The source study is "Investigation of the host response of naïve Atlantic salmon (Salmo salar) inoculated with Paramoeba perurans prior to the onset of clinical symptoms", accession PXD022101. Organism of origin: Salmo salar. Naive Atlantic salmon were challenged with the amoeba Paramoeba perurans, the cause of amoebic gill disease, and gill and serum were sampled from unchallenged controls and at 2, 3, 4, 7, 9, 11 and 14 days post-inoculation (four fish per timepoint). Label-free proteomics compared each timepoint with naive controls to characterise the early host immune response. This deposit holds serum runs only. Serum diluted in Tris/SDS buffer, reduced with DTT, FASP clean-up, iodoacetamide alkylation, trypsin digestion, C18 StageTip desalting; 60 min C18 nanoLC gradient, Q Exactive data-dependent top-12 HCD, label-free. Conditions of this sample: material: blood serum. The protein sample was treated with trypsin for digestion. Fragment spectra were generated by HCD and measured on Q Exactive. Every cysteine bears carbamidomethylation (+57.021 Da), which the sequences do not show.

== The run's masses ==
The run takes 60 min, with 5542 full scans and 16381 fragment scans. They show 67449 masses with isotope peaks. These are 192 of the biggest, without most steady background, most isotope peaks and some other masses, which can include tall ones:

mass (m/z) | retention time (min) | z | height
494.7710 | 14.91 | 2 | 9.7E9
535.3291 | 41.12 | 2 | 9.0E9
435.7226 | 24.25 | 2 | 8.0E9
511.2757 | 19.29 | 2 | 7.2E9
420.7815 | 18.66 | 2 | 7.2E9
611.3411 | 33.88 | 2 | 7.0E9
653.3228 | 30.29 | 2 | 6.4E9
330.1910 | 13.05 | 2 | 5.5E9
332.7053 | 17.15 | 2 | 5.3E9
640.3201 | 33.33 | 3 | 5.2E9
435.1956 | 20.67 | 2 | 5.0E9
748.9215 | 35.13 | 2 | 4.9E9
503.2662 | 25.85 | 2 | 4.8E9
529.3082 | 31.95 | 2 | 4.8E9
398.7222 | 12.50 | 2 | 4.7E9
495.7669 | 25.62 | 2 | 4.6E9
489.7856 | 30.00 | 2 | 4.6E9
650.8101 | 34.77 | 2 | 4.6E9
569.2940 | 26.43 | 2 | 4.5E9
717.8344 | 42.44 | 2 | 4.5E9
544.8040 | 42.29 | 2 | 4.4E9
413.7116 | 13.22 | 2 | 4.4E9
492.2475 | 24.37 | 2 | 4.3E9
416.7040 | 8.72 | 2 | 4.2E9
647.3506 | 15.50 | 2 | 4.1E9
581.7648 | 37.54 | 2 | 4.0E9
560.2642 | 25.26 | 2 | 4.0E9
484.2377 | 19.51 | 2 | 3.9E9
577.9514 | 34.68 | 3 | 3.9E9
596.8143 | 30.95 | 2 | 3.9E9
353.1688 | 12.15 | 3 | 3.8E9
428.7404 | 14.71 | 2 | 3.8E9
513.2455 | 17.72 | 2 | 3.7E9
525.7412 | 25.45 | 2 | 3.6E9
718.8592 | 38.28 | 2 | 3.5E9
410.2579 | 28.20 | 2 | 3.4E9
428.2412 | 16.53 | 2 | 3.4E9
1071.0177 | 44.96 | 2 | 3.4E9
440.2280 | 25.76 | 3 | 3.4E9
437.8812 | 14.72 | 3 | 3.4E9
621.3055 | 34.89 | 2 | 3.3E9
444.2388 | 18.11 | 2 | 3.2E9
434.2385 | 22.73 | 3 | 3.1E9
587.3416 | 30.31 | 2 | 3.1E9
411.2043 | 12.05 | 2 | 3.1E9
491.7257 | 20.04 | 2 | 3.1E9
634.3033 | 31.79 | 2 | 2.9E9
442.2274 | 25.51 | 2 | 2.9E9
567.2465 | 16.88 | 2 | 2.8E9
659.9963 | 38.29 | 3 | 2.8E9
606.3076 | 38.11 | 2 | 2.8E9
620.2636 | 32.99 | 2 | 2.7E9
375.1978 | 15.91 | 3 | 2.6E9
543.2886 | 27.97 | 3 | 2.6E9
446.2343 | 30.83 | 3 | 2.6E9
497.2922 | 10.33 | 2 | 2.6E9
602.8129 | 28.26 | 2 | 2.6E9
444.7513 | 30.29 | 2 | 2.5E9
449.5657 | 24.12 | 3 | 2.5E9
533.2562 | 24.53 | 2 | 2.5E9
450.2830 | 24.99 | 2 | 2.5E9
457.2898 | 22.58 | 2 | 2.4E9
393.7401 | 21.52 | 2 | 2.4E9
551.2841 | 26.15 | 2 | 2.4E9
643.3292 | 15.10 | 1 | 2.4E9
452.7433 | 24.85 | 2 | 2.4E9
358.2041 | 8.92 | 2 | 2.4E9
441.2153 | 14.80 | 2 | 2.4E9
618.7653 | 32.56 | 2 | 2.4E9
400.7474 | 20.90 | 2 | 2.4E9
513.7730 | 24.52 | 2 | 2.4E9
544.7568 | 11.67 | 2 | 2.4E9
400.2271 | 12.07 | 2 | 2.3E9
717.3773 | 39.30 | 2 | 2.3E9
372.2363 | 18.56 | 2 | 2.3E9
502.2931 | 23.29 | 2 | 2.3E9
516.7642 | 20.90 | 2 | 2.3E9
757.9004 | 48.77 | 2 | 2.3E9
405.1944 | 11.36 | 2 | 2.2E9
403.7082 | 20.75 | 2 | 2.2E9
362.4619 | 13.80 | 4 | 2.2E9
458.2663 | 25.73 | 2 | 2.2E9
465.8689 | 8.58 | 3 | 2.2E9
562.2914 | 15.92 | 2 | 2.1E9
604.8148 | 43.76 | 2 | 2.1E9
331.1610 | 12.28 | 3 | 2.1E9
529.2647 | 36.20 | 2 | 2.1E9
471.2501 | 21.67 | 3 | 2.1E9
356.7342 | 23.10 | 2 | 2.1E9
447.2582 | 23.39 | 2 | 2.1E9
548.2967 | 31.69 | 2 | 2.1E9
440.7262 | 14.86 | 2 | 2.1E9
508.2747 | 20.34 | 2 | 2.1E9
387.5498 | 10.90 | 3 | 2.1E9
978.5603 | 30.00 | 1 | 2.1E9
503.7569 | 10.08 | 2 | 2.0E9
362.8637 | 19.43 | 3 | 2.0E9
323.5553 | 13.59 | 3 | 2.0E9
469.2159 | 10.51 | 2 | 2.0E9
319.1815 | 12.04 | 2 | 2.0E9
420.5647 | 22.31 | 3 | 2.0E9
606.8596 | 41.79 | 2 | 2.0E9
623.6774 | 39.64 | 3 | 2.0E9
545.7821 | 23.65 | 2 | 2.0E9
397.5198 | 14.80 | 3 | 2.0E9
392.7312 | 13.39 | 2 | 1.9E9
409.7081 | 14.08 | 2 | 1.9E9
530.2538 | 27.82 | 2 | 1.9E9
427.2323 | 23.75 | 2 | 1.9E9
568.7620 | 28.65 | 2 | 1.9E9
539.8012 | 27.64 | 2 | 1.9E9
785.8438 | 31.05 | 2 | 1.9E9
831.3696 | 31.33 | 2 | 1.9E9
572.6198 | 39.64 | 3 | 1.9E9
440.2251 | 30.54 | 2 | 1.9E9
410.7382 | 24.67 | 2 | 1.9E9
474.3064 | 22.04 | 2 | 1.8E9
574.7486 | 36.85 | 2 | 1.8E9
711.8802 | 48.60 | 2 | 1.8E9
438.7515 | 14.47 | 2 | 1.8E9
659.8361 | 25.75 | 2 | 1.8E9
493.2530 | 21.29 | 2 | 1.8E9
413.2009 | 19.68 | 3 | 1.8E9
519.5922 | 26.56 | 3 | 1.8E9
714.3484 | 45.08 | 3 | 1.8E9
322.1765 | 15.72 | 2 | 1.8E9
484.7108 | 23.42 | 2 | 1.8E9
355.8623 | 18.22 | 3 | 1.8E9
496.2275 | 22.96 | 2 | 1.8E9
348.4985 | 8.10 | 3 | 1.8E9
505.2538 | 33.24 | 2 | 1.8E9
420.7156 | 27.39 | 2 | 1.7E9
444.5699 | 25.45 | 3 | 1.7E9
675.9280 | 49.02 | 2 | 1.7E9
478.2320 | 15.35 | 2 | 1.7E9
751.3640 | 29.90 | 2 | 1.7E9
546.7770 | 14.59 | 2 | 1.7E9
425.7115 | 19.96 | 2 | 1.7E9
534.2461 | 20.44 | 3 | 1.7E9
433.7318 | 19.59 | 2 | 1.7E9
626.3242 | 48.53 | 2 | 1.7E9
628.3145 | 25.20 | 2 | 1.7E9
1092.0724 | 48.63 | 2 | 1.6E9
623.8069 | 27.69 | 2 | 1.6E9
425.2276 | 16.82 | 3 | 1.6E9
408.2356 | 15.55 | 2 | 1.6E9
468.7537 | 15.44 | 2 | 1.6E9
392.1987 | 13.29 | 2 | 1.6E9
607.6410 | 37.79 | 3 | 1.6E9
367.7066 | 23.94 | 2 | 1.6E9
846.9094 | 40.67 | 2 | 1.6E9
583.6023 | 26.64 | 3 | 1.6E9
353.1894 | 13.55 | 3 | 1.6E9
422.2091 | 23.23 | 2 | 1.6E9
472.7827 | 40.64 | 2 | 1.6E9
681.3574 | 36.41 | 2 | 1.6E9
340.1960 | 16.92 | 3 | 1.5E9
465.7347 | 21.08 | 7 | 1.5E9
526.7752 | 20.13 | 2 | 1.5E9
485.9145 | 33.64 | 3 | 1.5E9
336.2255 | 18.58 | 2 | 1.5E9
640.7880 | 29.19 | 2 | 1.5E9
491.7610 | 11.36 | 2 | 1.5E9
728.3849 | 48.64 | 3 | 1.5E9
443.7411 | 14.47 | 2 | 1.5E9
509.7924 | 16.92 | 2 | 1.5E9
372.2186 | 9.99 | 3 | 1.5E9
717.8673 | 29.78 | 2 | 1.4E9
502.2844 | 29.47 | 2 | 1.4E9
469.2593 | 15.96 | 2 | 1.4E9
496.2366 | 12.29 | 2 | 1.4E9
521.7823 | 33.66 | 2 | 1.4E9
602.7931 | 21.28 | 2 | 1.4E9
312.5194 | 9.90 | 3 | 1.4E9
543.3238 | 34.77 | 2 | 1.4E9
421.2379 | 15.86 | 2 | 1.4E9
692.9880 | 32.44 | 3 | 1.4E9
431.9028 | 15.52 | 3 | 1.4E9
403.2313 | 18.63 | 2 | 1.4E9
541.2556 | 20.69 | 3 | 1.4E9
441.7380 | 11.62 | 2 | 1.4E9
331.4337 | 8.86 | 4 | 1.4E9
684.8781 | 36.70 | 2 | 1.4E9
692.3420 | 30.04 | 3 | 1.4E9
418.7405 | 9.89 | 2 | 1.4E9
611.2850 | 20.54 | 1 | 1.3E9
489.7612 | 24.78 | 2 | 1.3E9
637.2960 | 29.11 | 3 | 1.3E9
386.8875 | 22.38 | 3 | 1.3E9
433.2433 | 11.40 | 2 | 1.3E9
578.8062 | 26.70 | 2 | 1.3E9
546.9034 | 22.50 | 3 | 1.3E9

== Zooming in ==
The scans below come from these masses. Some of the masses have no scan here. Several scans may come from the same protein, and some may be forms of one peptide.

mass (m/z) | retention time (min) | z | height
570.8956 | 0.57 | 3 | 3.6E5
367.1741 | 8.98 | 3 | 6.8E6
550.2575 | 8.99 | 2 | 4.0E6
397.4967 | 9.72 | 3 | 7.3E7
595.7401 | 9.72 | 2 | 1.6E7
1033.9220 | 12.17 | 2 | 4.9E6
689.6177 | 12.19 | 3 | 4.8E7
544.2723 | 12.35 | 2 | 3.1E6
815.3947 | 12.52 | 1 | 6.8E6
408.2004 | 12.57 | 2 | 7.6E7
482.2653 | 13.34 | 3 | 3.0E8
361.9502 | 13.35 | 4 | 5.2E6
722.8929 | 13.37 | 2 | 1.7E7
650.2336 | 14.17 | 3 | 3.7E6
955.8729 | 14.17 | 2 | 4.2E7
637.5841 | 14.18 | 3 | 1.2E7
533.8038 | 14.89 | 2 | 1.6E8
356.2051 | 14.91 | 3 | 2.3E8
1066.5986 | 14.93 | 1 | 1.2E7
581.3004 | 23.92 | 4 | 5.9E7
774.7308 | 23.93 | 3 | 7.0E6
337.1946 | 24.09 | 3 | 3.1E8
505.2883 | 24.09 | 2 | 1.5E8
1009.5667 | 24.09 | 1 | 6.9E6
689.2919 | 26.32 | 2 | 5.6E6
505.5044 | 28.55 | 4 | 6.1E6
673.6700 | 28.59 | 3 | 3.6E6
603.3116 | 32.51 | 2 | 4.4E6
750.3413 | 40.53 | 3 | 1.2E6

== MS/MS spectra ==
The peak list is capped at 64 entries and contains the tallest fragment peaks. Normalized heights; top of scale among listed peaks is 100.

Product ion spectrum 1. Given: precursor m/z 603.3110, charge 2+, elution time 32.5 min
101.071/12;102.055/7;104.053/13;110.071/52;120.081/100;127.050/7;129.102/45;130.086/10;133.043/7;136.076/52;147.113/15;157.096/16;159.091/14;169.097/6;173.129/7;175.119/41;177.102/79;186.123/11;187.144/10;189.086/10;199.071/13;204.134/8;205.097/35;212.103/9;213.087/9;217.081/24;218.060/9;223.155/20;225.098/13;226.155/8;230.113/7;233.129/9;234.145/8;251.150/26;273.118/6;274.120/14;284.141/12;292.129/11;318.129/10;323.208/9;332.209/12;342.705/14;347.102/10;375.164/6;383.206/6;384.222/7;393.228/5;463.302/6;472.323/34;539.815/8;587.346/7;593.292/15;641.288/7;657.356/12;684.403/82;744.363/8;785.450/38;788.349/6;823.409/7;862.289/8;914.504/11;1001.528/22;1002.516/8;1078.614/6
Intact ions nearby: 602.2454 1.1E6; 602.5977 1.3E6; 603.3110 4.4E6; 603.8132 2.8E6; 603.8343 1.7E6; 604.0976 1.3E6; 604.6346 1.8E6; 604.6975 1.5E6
Assignment: GFSETPDALIR
Posterior probability: 99%
Close rivals: none
Protein: EGF-like domain-containing protein (LOC106606371, A0A1S3S0Q1)
Explained peaks:
- 102.055: immonium E
- 120.081: immonium F
- 175.119: y1
- 177.102: a2
- 189.086: internal-SE-CO
- 199.071: internal-SE-H2O
- 205.097: b2
- 213.087: internal-PD
- 217.081: internal-SE
- 274.120: b3-H2O
- 292.129: b3
- 318.129: internal-SET
- 342.705: y6^2
- 384.222: y7-H2O^2
- 393.228: y7^2
- 472.323: y4
- 587.346: y5
- 684.403: y6
- 785.450: y7
- 1001.528: y9

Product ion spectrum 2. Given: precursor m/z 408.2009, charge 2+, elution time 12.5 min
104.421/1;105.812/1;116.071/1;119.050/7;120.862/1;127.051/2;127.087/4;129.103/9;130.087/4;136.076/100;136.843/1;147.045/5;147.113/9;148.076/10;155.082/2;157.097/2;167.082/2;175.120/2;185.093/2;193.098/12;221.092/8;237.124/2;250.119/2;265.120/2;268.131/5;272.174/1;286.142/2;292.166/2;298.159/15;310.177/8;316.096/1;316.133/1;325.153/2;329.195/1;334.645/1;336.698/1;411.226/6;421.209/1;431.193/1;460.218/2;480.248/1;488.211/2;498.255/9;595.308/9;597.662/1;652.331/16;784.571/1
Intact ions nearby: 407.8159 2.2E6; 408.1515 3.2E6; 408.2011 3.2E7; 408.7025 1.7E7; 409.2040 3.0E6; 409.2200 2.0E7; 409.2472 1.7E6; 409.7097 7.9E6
Assignment: YGPSTYK
Posterior probability: 99%
Close rivals: none
Protein: EGF-like domain-containing protein (LOC106606371, A0A1S3S0Q1)
Explained peaks:
- 127.087: internal-GP-CO
- 129.103: y1-H2O
- 130.087: y1-NH3
- 136.076: immonium Y
- 147.113: y1
- 155.082: internal-GP
- 157.097: internal-PS-CO
- 167.082: internal-PS-H2O
- 185.093: internal-PS
- 193.098: a2
- 221.092: b2
- 237.124: internal-TY-CO
- 265.120: internal-TY
- 268.131: internal-PST-H2O
- 286.142: internal-PST
- 292.166: y2-H2O
- 298.159: y5^2
- 310.177: y2
- 411.226: y3
- 480.248: y4-H2O
- 488.211: b5-H2O
- 498.255: y4
- 595.308: y5
- 652.331: y6

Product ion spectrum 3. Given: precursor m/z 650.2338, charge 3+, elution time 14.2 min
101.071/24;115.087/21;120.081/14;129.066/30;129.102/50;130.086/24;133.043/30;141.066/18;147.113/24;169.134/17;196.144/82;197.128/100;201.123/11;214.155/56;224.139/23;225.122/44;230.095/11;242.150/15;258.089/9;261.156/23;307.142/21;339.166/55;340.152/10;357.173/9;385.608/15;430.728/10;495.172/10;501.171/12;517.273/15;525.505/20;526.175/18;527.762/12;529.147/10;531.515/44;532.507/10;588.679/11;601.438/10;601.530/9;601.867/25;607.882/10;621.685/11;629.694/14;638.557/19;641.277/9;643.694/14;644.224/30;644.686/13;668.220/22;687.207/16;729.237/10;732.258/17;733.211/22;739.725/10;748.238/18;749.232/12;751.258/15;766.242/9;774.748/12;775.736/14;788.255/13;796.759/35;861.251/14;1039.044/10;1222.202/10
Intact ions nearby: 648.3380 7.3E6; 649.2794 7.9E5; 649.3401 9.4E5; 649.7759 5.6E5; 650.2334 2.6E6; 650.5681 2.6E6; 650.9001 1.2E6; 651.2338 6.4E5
Assignment: QLDPCSGNTDCGNGQCK, carrying a calcium ion in place of two protons (+37.947 Da) at an undetermined site
Posterior probability: 40%
Close rivals: none
Protein: EGF-like domain-containing protein (LOC106606371, A0A1S3S0Q1), if the peptide is right
Explained peaks:
- 101.071: a1
- 129.102: y1-H2O
- 130.086: y1-NH3
- 133.043: immonium C(cam)
- 147.113: y1
- 214.155: a2
- 224.139: b2-H2O
- 225.122: b2-NH3
- 242.150: b2
- 307.142: y2
- 339.166: b3-H2O
- 340.152: b3-NH3
- 357.173: b3
- 644.224: prec-H2O^3
- 668.220: y12^2
- 739.725: y13-NH3^2
- 748.238: y13^2
- 788.255: y14-NH3^2
- 796.759: y14^2

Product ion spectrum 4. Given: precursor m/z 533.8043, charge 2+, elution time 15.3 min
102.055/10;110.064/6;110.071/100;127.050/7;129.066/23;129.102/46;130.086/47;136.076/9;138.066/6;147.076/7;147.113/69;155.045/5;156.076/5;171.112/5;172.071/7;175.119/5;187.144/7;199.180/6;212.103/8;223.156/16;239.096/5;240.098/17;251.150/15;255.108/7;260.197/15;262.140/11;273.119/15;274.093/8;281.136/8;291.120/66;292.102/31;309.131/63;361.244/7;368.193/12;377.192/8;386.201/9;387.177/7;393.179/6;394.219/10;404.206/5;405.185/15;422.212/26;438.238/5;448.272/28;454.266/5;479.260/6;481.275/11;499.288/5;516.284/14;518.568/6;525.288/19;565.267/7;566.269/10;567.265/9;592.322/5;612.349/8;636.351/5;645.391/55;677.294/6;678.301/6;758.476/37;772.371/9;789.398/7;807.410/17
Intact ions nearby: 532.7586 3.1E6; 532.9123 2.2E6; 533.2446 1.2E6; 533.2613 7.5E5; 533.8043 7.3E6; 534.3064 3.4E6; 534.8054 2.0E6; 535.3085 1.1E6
Assignment: GNHLIGNTIK
Posterior probability: 99%
Close rivals: none
Protein: EGF-like domain-containing protein (LOC106606371, A0A1S3S0Q1)
Explained peaks:
- 110.071: immonium H
- 129.102: y1-H2O
- 130.086: y1-NH3
- 147.113: y1
- 155.045: b2-NH3
- 171.112: internal-IG
- 172.071: b2
- 223.156: internal-HL-CO
- 251.150: internal-HL
- 255.108: internal-GNT-H2O
- 260.197: y2
- 273.119: internal-GNT
- 281.136: a3
- 291.120: b3-H2O
- 292.102: b3-NH3
- 309.131: b3
- 361.244: y3
- 386.201: internal-IGNT
- 394.219: a4
- 404.206: b8^2
- 405.185: b4-NH3
- 422.212: b4
- 448.272: y8^2
- 525.288: prec-NH3^2
- 592.322: b6
- 645.391: y6
- 758.476: y7
- 789.398: b8-H2O
- 807.410: b8

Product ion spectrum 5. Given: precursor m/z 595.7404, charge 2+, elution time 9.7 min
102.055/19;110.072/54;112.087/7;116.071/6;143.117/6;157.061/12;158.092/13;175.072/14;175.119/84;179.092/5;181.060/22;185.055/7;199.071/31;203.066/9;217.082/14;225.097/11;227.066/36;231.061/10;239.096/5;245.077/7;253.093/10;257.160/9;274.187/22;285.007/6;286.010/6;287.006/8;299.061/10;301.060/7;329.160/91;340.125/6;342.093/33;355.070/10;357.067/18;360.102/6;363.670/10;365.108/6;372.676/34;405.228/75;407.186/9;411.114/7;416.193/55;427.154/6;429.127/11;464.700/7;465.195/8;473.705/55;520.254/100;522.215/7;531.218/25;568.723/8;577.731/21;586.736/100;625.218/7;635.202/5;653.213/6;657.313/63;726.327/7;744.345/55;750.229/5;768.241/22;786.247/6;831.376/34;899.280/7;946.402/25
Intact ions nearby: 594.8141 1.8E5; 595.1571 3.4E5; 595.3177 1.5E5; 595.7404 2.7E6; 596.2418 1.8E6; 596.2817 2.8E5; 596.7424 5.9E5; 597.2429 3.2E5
Assignment: EDDSSHDMVR
Posterior probability: 99%
Close rivals: none
Protein: EGF-like domain-containing protein (LOC106606371, A0A1S3S0Q1)
Explained peaks:
- 102.055: a1
- 110.072: immonium H
- 112.087: immonium R-NH3
- 157.061: internal-SS-H2O
- 158.092: y1-NH3
- 175.072: internal-SS
- 175.119: y1
- 185.055: internal-DS-H2O
- 203.066: internal-DS
- 217.082: a2
- 225.097: internal-SH
- 227.066: b2-H2O
- 231.061: internal-DD
- 245.077: b2
- 253.093: internal-HD
- 257.160: y2-NH3
- 274.187: y2
- 329.160: y5^2
- 340.125: internal-SHD
- 342.093: b3-H2O
- 360.102: b3
- 363.670: y6-H2O^2
- 372.676: y6^2
- 405.228: y3
- 407.186: y7-H2O^2
- 416.193: y7^2
- 427.154: internal-DSSH
- 429.127: b4-H2O
- 464.700: y8-H2O^2
- 465.195: y8-NH3^2
- 473.705: y8^2
- 520.254: y4
- 522.215: y9-H2O^2
- 531.218: y9^2
- 586.736: prec-H2O^2
- 653.213: b6-H2O
- 657.313: y5
- 744.345: y6
- 768.241: b7-H2O
- 786.247: b7
- 831.376: y7
- 899.280: b8-H2O
- 946.402: y8

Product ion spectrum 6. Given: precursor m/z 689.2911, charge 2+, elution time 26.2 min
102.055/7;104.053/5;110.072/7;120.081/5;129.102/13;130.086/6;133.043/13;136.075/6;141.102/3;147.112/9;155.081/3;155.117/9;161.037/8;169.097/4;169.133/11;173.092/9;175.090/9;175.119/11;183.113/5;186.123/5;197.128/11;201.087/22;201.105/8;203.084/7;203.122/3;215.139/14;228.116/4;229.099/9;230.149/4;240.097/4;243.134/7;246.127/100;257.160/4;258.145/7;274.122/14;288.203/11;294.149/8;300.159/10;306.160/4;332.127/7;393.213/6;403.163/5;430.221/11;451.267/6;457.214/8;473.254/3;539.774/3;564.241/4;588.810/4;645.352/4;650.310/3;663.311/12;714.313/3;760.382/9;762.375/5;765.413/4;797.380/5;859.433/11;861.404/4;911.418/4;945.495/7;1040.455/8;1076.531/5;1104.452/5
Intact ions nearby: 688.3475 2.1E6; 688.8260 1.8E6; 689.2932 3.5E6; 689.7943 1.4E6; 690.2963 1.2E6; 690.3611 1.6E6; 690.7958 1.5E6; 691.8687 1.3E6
Assignment: CIENFEQYM[Oxidation]K
Posterior probability: 99%
Close rivals: none
Protein: EGF-like domain-containing protein (LOC106606371, A0A1S3S0Q1)
Explained peaks:
- 102.055: immonium E
- 104.053: immonium M
- 120.081: immonium F
- 129.102: y1-H2O
- 130.086: y1-NH3
- 133.043: a1
- 136.075: immonium Y
- 147.112: y1
- 230.149: y2-CH4SO
- 246.127: a2
- 274.122: b2
- 294.149: y2
- 393.213: y3-CH4SO
- 403.163: b3
- 457.214: y3
- 650.310: y5-CH4SO
- 714.313: y5
- 797.380: y6-CH4SO
- 1104.452: y8

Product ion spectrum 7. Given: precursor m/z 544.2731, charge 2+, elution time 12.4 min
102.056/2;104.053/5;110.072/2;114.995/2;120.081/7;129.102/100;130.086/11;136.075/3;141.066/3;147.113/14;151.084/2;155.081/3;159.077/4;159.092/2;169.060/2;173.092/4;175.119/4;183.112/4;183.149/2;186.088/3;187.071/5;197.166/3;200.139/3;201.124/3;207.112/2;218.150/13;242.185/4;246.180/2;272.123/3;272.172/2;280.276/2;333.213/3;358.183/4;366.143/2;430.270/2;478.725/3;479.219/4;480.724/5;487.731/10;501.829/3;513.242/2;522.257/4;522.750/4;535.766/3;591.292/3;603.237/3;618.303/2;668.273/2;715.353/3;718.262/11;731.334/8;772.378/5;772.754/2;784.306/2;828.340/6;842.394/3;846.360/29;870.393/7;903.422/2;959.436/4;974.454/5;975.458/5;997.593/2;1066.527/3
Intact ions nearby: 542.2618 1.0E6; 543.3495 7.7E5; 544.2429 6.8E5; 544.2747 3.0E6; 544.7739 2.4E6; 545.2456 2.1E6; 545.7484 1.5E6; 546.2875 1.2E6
Assignment: LKDFNTEAK, carrying a sodium ion in place of a proton (+21.982 Da) at an undetermined site
Posterior probability: 90%
Close rivals: none
Protein: EGF-like domain-containing protein (LOC106606371, A0A1S3S0Q1)
Explained peaks:
- 120.081: immonium F
- 129.102: y1-H2O
- 130.086: y1-NH3
- 147.113: y1
- 200.139: y2-H2O
- 201.124: y2-NH3
- 218.150: y2
- 242.185: b2
- 478.725: y8-H2O^2
- 479.219: y8-NH3^2
- 487.731: y8^2
- 731.334: y6
- 846.360: y7
- 870.393: b7
- 974.454: y8
- 975.458: y8+i

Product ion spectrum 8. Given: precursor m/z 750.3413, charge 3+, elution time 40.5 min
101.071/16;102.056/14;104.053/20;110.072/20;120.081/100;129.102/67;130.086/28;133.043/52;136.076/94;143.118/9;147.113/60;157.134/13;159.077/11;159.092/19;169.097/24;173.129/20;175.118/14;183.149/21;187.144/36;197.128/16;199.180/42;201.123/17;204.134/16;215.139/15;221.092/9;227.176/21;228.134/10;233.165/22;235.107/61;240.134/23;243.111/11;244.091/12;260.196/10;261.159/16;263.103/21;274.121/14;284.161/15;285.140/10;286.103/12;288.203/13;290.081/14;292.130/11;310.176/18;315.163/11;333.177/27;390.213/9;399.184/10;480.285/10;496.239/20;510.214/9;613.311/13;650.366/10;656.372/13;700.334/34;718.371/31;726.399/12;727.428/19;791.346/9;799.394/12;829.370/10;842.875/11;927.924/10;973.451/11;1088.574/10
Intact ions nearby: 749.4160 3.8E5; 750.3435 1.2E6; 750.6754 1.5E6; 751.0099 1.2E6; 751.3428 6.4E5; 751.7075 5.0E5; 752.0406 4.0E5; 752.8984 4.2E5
Assignment: ILDTSLTICECNEGFYGEK
Posterior probability: 90%
Close rivals: none
Protein: EGF-like domain-containing protein (LOC106606371, A0A1S3S0Q1)
Explained peaks:
- 102.056: immonium E
- 120.081: immonium F
- 129.102: y1-H2O
- 130.086: y1-NH3
- 133.043: immonium C(cam)
- 136.076: immonium Y
- 147.113: y1
- 199.180: a2
- 227.176: b2
- 315.163: y3-H2O
- 333.177: y3
- 496.239: y4
- 700.334: y6
- 726.399: b7-H2O
- 829.370: y7

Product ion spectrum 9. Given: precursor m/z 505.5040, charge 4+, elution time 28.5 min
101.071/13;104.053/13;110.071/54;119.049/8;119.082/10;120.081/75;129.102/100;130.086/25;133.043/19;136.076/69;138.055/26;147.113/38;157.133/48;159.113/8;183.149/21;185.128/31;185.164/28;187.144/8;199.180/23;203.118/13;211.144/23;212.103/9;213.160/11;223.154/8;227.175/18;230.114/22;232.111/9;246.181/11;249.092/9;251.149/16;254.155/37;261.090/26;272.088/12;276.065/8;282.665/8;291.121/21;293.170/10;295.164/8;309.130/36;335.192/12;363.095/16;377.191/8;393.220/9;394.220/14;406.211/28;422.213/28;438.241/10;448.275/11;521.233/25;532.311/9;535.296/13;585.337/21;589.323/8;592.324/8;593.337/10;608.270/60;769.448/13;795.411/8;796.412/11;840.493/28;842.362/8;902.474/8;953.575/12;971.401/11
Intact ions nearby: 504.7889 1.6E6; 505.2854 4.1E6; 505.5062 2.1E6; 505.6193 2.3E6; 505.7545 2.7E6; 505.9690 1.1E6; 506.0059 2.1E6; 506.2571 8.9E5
Relative to scan 4, the neutral mass is about 952.39 Da heavier. Shared peaks include that scan's b3, b4, b6 and y1.
Assignment: GNHLIGNTIKEYASDCVK
Posterior probability: 99%
Close rivals: none
Protein: EGF-like domain-containing protein (LOC106606371, A0A1S3S0Q1)
Explained peaks:
- 110.071: immonium H
- 129.102: y1-H2O
- 130.086: y1-NH3
- 133.043: immonium C(cam)
- 136.076: immonium Y
- 147.113: y1
- 246.181: y2
- 291.121: b3-H2O
- 309.130: b3
- 363.095: internal-SDC
- 393.220: b11^3
- 394.220: a4
- 406.211: y3
- 422.213: b4
- 521.233: y4
- 535.296: b5
- 589.323: b11^2
- 592.324: b6
- 608.270: y5
- 842.362: y7
- 902.474: b9-H2O
- 971.401: y8

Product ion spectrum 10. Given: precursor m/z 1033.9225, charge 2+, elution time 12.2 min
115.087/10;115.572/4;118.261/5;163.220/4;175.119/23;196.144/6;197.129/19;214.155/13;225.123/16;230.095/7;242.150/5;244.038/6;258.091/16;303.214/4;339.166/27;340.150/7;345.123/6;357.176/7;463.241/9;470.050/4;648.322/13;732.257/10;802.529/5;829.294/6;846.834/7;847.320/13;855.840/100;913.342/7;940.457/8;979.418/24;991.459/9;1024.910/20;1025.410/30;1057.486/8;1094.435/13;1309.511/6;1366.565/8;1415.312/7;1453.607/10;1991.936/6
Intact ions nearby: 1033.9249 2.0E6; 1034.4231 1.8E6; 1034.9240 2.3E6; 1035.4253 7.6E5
Assignment: QLDPCSGNTDCGNGQCKR
Posterior probability: 99%
Close rivals: none
Protein: EGF-like domain-containing protein (LOC106606371, A0A1S3S0Q1)
Explained peaks:
- 175.119: y1
- 214.155: a2
- 225.123: b2-NH3
- 230.095: internal-PC-CO
- 242.150: b2
- 258.091: internal-PC
- 303.214: y2
- 339.166: b3-H2O
- 340.150: b3-NH3
- 345.123: internal-PCS
- 357.176: b3
- 463.241: y3
- 648.322: y5
- 846.834: y15-H2O^2
- 847.320: y15-NH3^2
- 855.840: y15^2
- 913.342: y16^2
- 979.418: y8
- 1024.910: prec-H2O^2
- 1025.410: prec-NH3^2
- 1094.435: y9
- 1366.565: y12

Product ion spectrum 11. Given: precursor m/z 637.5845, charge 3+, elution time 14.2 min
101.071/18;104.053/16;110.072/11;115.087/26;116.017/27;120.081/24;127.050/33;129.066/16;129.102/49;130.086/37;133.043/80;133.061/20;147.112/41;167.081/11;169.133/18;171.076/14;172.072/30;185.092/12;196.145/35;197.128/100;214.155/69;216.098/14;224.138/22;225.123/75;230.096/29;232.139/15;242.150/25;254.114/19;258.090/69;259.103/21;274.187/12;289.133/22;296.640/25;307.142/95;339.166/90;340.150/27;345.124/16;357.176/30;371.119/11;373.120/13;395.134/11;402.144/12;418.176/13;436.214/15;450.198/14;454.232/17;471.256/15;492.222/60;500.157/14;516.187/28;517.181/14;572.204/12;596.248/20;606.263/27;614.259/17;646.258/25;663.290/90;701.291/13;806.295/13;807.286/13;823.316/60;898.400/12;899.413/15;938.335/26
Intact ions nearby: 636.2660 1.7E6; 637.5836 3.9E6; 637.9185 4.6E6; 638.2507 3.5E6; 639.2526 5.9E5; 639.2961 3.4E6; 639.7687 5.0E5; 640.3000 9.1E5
Relative to scan 10, the neutral mass is about 156.10 Da lighter. The peaks in common include that scan's b2 and b3. Moved by the same mass: scan 10's y2 to 147.112 (y1 here), y3 to 307.142 (y2 here), y5 to 492.222 (y4 here), y8 to 823.316 (y7 here), y9 to 938.335 (y8 here).
Assignment: QLDPCSGNTDCGNGQCK
Posterior probability: 99%
Close rivals: none
Protein: EGF-like domain-containing protein (LOC106606371, A0A1S3S0Q1)
Explained peaks:
- 101.071: a1
- 129.102: y1-H2O
- 130.086: y1-NH3
- 133.043: immonium C(cam)
- 147.112: y1
- 172.072: internal-GN
- 214.155: a2
- 216.098: internal-NT
- 224.138: b2-H2O
- 225.123: b2-NH3
- 230.096: internal-PC-CO
- 242.150: b2
- 258.090: internal-PC
- 259.103: internal-SGN
- 289.133: y2-H2O
- 307.142: y2
- 339.166: b3-H2O
- 340.150: b3-NH3
- 345.124: internal-PCS
- 357.176: b3
- 373.120: internal-DPC
- 402.144: internal-PCSG
- 418.176: y3-NH3
- 436.214: b4-H2O
- 454.232: b4
- 492.222: y4
- 516.187: internal-PCSGN
- 596.248: b5-H2O
- 606.263: y5
- 614.259: b5
- 646.258: y6-NH3
- 663.290: y6
- 701.291: b6
- 806.295: y7-NH3
- 823.316: y7
- 938.335: y8

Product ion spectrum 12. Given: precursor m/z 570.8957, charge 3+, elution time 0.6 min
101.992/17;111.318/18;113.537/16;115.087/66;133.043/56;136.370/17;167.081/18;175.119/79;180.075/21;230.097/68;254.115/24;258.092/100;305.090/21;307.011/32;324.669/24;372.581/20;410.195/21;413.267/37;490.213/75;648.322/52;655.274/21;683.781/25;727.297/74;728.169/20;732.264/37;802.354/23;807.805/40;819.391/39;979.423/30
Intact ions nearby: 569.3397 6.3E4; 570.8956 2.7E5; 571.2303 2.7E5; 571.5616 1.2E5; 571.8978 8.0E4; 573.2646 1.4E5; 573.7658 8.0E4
Compared with scan 10, the neutral mass is about 356.17 Da lighter. Shared peaks include scan 10's y1, y5 and y8.
Assignment: PCSGNTDCGNGQCKR
Posterior probability: 99%
Close rivals: none
Protein: EGF-like domain-containing protein (LOC106606371, A0A1S3S0Q1)
Explained peaks:
- 133.043: immonium C(cam)
- 175.119: y1
- 230.097: a2
- 258.092: b2
- 305.090: internal-CSG
- 324.669: y5^2
- 410.195: y7^2
- 490.213: y8^2
- 648.322: y5
- 655.274: y11^2
- 683.781: y12^2
- 727.297: y13^2
- 732.264: b7
- 802.354: y7-NH3
- 819.391: y7
- 979.423: y8

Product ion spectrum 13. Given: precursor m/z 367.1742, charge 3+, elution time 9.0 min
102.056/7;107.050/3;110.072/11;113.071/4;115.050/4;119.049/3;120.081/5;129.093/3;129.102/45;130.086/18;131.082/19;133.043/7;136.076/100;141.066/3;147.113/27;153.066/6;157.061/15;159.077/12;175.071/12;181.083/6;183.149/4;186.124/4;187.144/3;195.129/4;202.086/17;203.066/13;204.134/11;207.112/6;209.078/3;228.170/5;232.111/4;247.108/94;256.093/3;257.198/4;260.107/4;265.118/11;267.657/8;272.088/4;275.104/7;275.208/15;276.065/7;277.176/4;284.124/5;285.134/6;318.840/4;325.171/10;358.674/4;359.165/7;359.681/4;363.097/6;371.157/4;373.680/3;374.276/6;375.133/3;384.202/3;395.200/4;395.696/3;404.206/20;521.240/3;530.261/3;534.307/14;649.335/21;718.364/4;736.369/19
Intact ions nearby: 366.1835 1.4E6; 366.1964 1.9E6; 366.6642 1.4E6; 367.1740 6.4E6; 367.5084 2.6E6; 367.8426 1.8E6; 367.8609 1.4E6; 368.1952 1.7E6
Assignment: EYASDCVKK
Posterior probability: 99%
Close rivals: none
Protein: EGF-like domain-containing protein (LOC106606371, A0A1S3S0Q1)
Explained peaks:
- 102.056: a1
- 129.102: y1-H2O
- 130.086: y1-NH3
- 131.082: internal-AS-CO
- 133.043: immonium C(cam)
- 136.076: immonium Y
- 141.066: internal-AS-H2O
- 147.113: y1
- 159.077: internal-AS
- 175.071: internal-SD-CO
- 203.066: internal-SD
- 228.170: internal-VK
- 232.111: internal-CV-CO
- 257.198: y2-H2O
- 260.107: internal-CV
- 265.118: a2
- 267.657: y4^2
- 275.104: b2-H2O
- 275.208: y2
- 276.065: internal-DC
- 325.171: y5^2
- 359.681: y6-H2O^2
- 363.097: internal-SDC
- 374.276: y3
- 375.133: internal-DCV
- 395.200: y7-H2O^2
- 395.696: y7-NH3^2
- 404.206: y7^2
- 534.307: y4
- 649.335: y5
- 736.369: y6

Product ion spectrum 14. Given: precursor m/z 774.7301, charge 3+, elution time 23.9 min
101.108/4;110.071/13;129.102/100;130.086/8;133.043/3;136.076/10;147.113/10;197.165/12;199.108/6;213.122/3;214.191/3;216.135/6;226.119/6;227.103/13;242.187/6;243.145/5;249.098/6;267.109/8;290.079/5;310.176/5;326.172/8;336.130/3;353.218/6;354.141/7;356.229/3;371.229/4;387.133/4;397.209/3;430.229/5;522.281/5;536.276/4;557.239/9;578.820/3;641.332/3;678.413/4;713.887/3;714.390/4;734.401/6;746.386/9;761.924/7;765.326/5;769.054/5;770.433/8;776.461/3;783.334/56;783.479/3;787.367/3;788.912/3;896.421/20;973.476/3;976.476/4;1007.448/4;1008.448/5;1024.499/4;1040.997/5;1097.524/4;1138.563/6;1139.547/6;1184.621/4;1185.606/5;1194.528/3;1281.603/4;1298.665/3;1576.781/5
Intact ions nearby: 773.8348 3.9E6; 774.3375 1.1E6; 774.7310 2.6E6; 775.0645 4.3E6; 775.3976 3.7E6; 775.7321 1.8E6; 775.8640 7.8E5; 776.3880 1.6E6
Assignment: KIECSKPEVLNKLPECSYK
Posterior probability: 99%
Close rivals: none
Protein: EGF-like domain-containing protein (LOC106606371, A0A1S3S0Q1)
Explained peaks:
- 101.108: a1
- 129.102: y1-H2O
- 130.086: y1-NH3
- 133.043: immonium C(cam)
- 136.076: immonium Y
- 147.113: y1
- 199.108: y3^2
- 214.191: a2
- 216.135: internal-SK
- 227.103: internal-PE
- 242.187: b2
- 243.145: internal-NK
- 290.079: internal-EC
- 310.176: y2
- 326.172: internal-PEV
- 353.218: b3-H2O
- 356.229: internal-LNK
- 371.229: b3
- 387.133: internal-PEC
- 397.209: y3
- 536.276: b9^2
- 557.239: y4
- 641.332: b11-NH3^2
- 713.887: b12^2
- 714.390: b12^2+i
- 746.386: b6
- 761.924: b13-NH3^2
- 765.326: y6-H2O
- 769.054: prec-NH3^3
- 770.433: b13^2
- 783.334: y6
- 788.912: y13^2
- 896.421: y7
- 976.476: y16^2
- 1024.499: y8
- 1040.997: y17^2
- 1138.563: y9
- 1184.621: b10
- 1298.665: b11
- 1576.781: y13

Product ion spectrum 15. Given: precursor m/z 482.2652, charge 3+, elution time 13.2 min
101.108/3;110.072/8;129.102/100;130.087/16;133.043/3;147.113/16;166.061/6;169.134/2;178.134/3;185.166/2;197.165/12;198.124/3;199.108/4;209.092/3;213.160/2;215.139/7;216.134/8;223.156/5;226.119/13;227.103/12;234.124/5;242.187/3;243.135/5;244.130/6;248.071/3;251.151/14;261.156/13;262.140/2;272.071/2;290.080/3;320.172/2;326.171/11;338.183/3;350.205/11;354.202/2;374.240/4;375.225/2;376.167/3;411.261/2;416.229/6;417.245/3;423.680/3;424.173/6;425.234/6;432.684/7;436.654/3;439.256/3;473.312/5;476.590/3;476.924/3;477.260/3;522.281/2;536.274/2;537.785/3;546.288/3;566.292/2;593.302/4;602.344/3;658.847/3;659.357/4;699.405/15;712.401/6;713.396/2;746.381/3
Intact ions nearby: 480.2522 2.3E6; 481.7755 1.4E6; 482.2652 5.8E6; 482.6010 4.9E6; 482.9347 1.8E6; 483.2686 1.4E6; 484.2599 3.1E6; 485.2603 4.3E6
Compared with scan 14, this peptide measures about 877.39 Da lighter. Shared peaks include scan 14's b2, b6, b9^2 and y1. Moved by the same mass, divided by the ion's charge: that scan's y13^2 to 350.205 (y6^2 here), y16^2 to 537.785 (y9^2 here).
Assignment: KIECSKPEVLNK
Posterior probability: 99%
Close rivals: none
Protein: EGF-like domain-containing protein (LOC106606371, A0A1S3S0Q1)
Explained peaks:
- 101.108: a1
- 129.102: y1-H2O
- 130.087: y1-NH3
- 133.043: immonium C(cam)
- 147.113: y1
- 242.187: b2
- 244.130: y2-NH3
- 261.156: y2
- 326.171: internal-PEV
- 350.205: y6^2
- 354.202: b3-NH3
- 374.240: y3
- 376.167: internal-CSK
- 439.256: internal-PEVL
- 473.312: y4
- 476.590: prec-NH3^3
- 476.924: prec-NH3^3+i
- 477.260: prec-NH3^3+2i
- 536.274: b9^2
- 537.785: y9^2
- 593.302: y10-H2O^2
- 602.344: y5
- 658.847: y11^2
- 699.405: y6
- 746.381: b6

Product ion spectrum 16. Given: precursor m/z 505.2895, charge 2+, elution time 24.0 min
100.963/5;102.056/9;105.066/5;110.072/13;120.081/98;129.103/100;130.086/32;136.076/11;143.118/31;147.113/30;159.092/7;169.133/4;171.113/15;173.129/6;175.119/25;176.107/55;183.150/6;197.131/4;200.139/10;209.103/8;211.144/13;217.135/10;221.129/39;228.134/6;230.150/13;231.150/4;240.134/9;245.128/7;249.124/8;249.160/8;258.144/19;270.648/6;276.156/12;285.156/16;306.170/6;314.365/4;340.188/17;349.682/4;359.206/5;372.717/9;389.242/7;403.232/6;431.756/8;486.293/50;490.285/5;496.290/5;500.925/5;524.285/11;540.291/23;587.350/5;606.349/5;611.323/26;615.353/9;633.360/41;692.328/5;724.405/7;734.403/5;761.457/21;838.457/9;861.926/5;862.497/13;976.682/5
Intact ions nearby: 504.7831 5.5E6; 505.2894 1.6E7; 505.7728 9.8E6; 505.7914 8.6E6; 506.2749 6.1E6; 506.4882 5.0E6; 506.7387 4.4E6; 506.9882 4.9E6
Assignment: FTKFPLEK
Posterior probability: 99%
Close rivals: none
Protein: EGF-like domain-containing protein (LOC106606371, A0A1S3S0Q1)
Explained peaks:
- 102.056: immonium E
- 120.081: immonium F
- 129.103: y1-H2O
- 130.086: y1-NH3
- 147.113: y1
- 183.150: internal-PL-CO
- 211.144: internal-PL
- 217.135: internal-FP-CO
- 221.129: a2
- 230.150: internal-TK
- 245.128: internal-FP
- 249.124: b2
- 258.144: y2-H2O
- 276.156: y2
- 340.188: internal-PLE
- 359.206: b3-H2O
- 372.717: y6-NH3^2
- 389.242: y3
- 431.756: y7^2
- 486.293: y4
- 496.290: prec-H2O^2
- 524.285: b4
- 615.353: y5-H2O
- 633.360: y5
- 761.457: y6
- 862.497: y7

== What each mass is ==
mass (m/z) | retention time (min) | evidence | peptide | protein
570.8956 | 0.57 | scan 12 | PCSGNTDCGNGQCKR | EGF-like domain-containing protein (A0A1S3S0Q1)
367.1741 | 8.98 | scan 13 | EYASDCVKK | EGF-like domain-containing protein (A0A1S3S0Q1)
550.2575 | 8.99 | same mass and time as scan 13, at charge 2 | EYASDCVKK | EGF-like domain-containing protein (A0A1S3S0Q1)
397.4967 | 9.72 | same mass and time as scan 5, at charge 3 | EDDSSHDMVR | EGF-like domain-containing protein (A0A1S3S0Q1)
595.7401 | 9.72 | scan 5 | EDDSSHDMVR | EGF-like domain-containing protein (A0A1S3S0Q1)
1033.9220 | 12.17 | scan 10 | QLDPCSGNTDCGNGQCKR | EGF-like domain-containing protein (A0A1S3S0Q1)
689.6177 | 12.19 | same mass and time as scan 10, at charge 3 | QLDPCSGNTDCGNGQCKR | EGF-like domain-containing protein (A0A1S3S0Q1)
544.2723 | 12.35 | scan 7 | LKDFNTEAK + a sodium ion in place of a proton (+21.982 Da) (site open) | EGF-like domain-containing protein (A0A1S3S0Q1)
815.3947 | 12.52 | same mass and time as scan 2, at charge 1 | YGPSTYK | EGF-like domain-containing protein (A0A1S3S0Q1)
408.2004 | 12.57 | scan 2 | YGPSTYK | EGF-like domain-containing protein (A0A1S3S0Q1)
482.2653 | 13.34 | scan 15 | KIECSKPEVLNK | EGF-like domain-containing protein (A0A1S3S0Q1)
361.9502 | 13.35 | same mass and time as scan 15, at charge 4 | KIECSKPEVLNK | EGF-like domain-containing protein (A0A1S3S0Q1)
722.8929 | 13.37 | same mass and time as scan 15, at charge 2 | KIECSKPEVLNK | EGF-like domain-containing protein (A0A1S3S0Q1)
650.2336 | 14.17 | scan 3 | QLDPCSGNTDCGNGQCK and a calcium ion in place of two protons (+37.947 Da), position not fixed by the fragments (only a guess) | EGF-like domain-containing protein (A0A1S3S0Q1), if the peptide is right
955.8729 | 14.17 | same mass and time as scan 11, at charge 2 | QLDPCSGNTDCGNGQCK | EGF-like domain-containing protein (A0A1S3S0Q1)
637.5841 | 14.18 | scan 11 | QLDPCSGNTDCGNGQCK | EGF-like domain-containing protein (A0A1S3S0Q1)
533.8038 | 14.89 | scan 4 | GNHLIGNTIK | EGF-like domain-containing protein (A0A1S3S0Q1)
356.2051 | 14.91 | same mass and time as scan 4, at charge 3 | GNHLIGNTIK | EGF-like domain-containing protein (A0A1S3S0Q1)
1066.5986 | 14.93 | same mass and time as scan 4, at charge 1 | GNHLIGNTIK | EGF-like domain-containing protein (A0A1S3S0Q1)
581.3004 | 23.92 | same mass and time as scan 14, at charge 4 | KIECSKPEVLNKLPECSYK | EGF-like domain-containing protein (A0A1S3S0Q1)
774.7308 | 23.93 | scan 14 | KIECSKPEVLNKLPECSYK | EGF-like domain-containing protein (A0A1S3S0Q1)
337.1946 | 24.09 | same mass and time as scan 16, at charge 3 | FTKFPLEK | EGF-like domain-containing protein (A0A1S3S0Q1)
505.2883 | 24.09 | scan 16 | FTKFPLEK | EGF-like domain-containing protein (A0A1S3S0Q1)
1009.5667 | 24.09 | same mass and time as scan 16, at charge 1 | FTKFPLEK | EGF-like domain-containing protein (A0A1S3S0Q1)
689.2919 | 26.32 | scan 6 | CIENFEQYM[Oxidation]K | EGF-like domain-containing protein (A0A1S3S0Q1)
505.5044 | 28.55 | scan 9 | GNHLIGNTIKEYASDCVK | EGF-like domain-containing protein (A0A1S3S0Q1)
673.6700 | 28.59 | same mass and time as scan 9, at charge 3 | GNHLIGNTIKEYASDCVK | EGF-like domain-containing protein (A0A1S3S0Q1)
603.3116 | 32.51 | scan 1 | GFSETPDALIR | EGF-like domain-containing protein (A0A1S3S0Q1)
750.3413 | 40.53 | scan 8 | ILDTSLTICECNEGFYGEK | EGF-like domain-containing protein (A0A1S3S0Q1)

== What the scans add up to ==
- Scans 1, 2, 4, 5, 6, 7, 8, 9, 10, 11, 12, 13, 14, 15 and 16: 15 peptides of EGF-like domain-containing protein (LOC106606371, A0A1S3S0Q1). These scans cover residues 243-251, 273-282, 324-341, 352-388, 392-398, 415-425 and 445-481 of its 512 residues. Scan 3 may belong here too.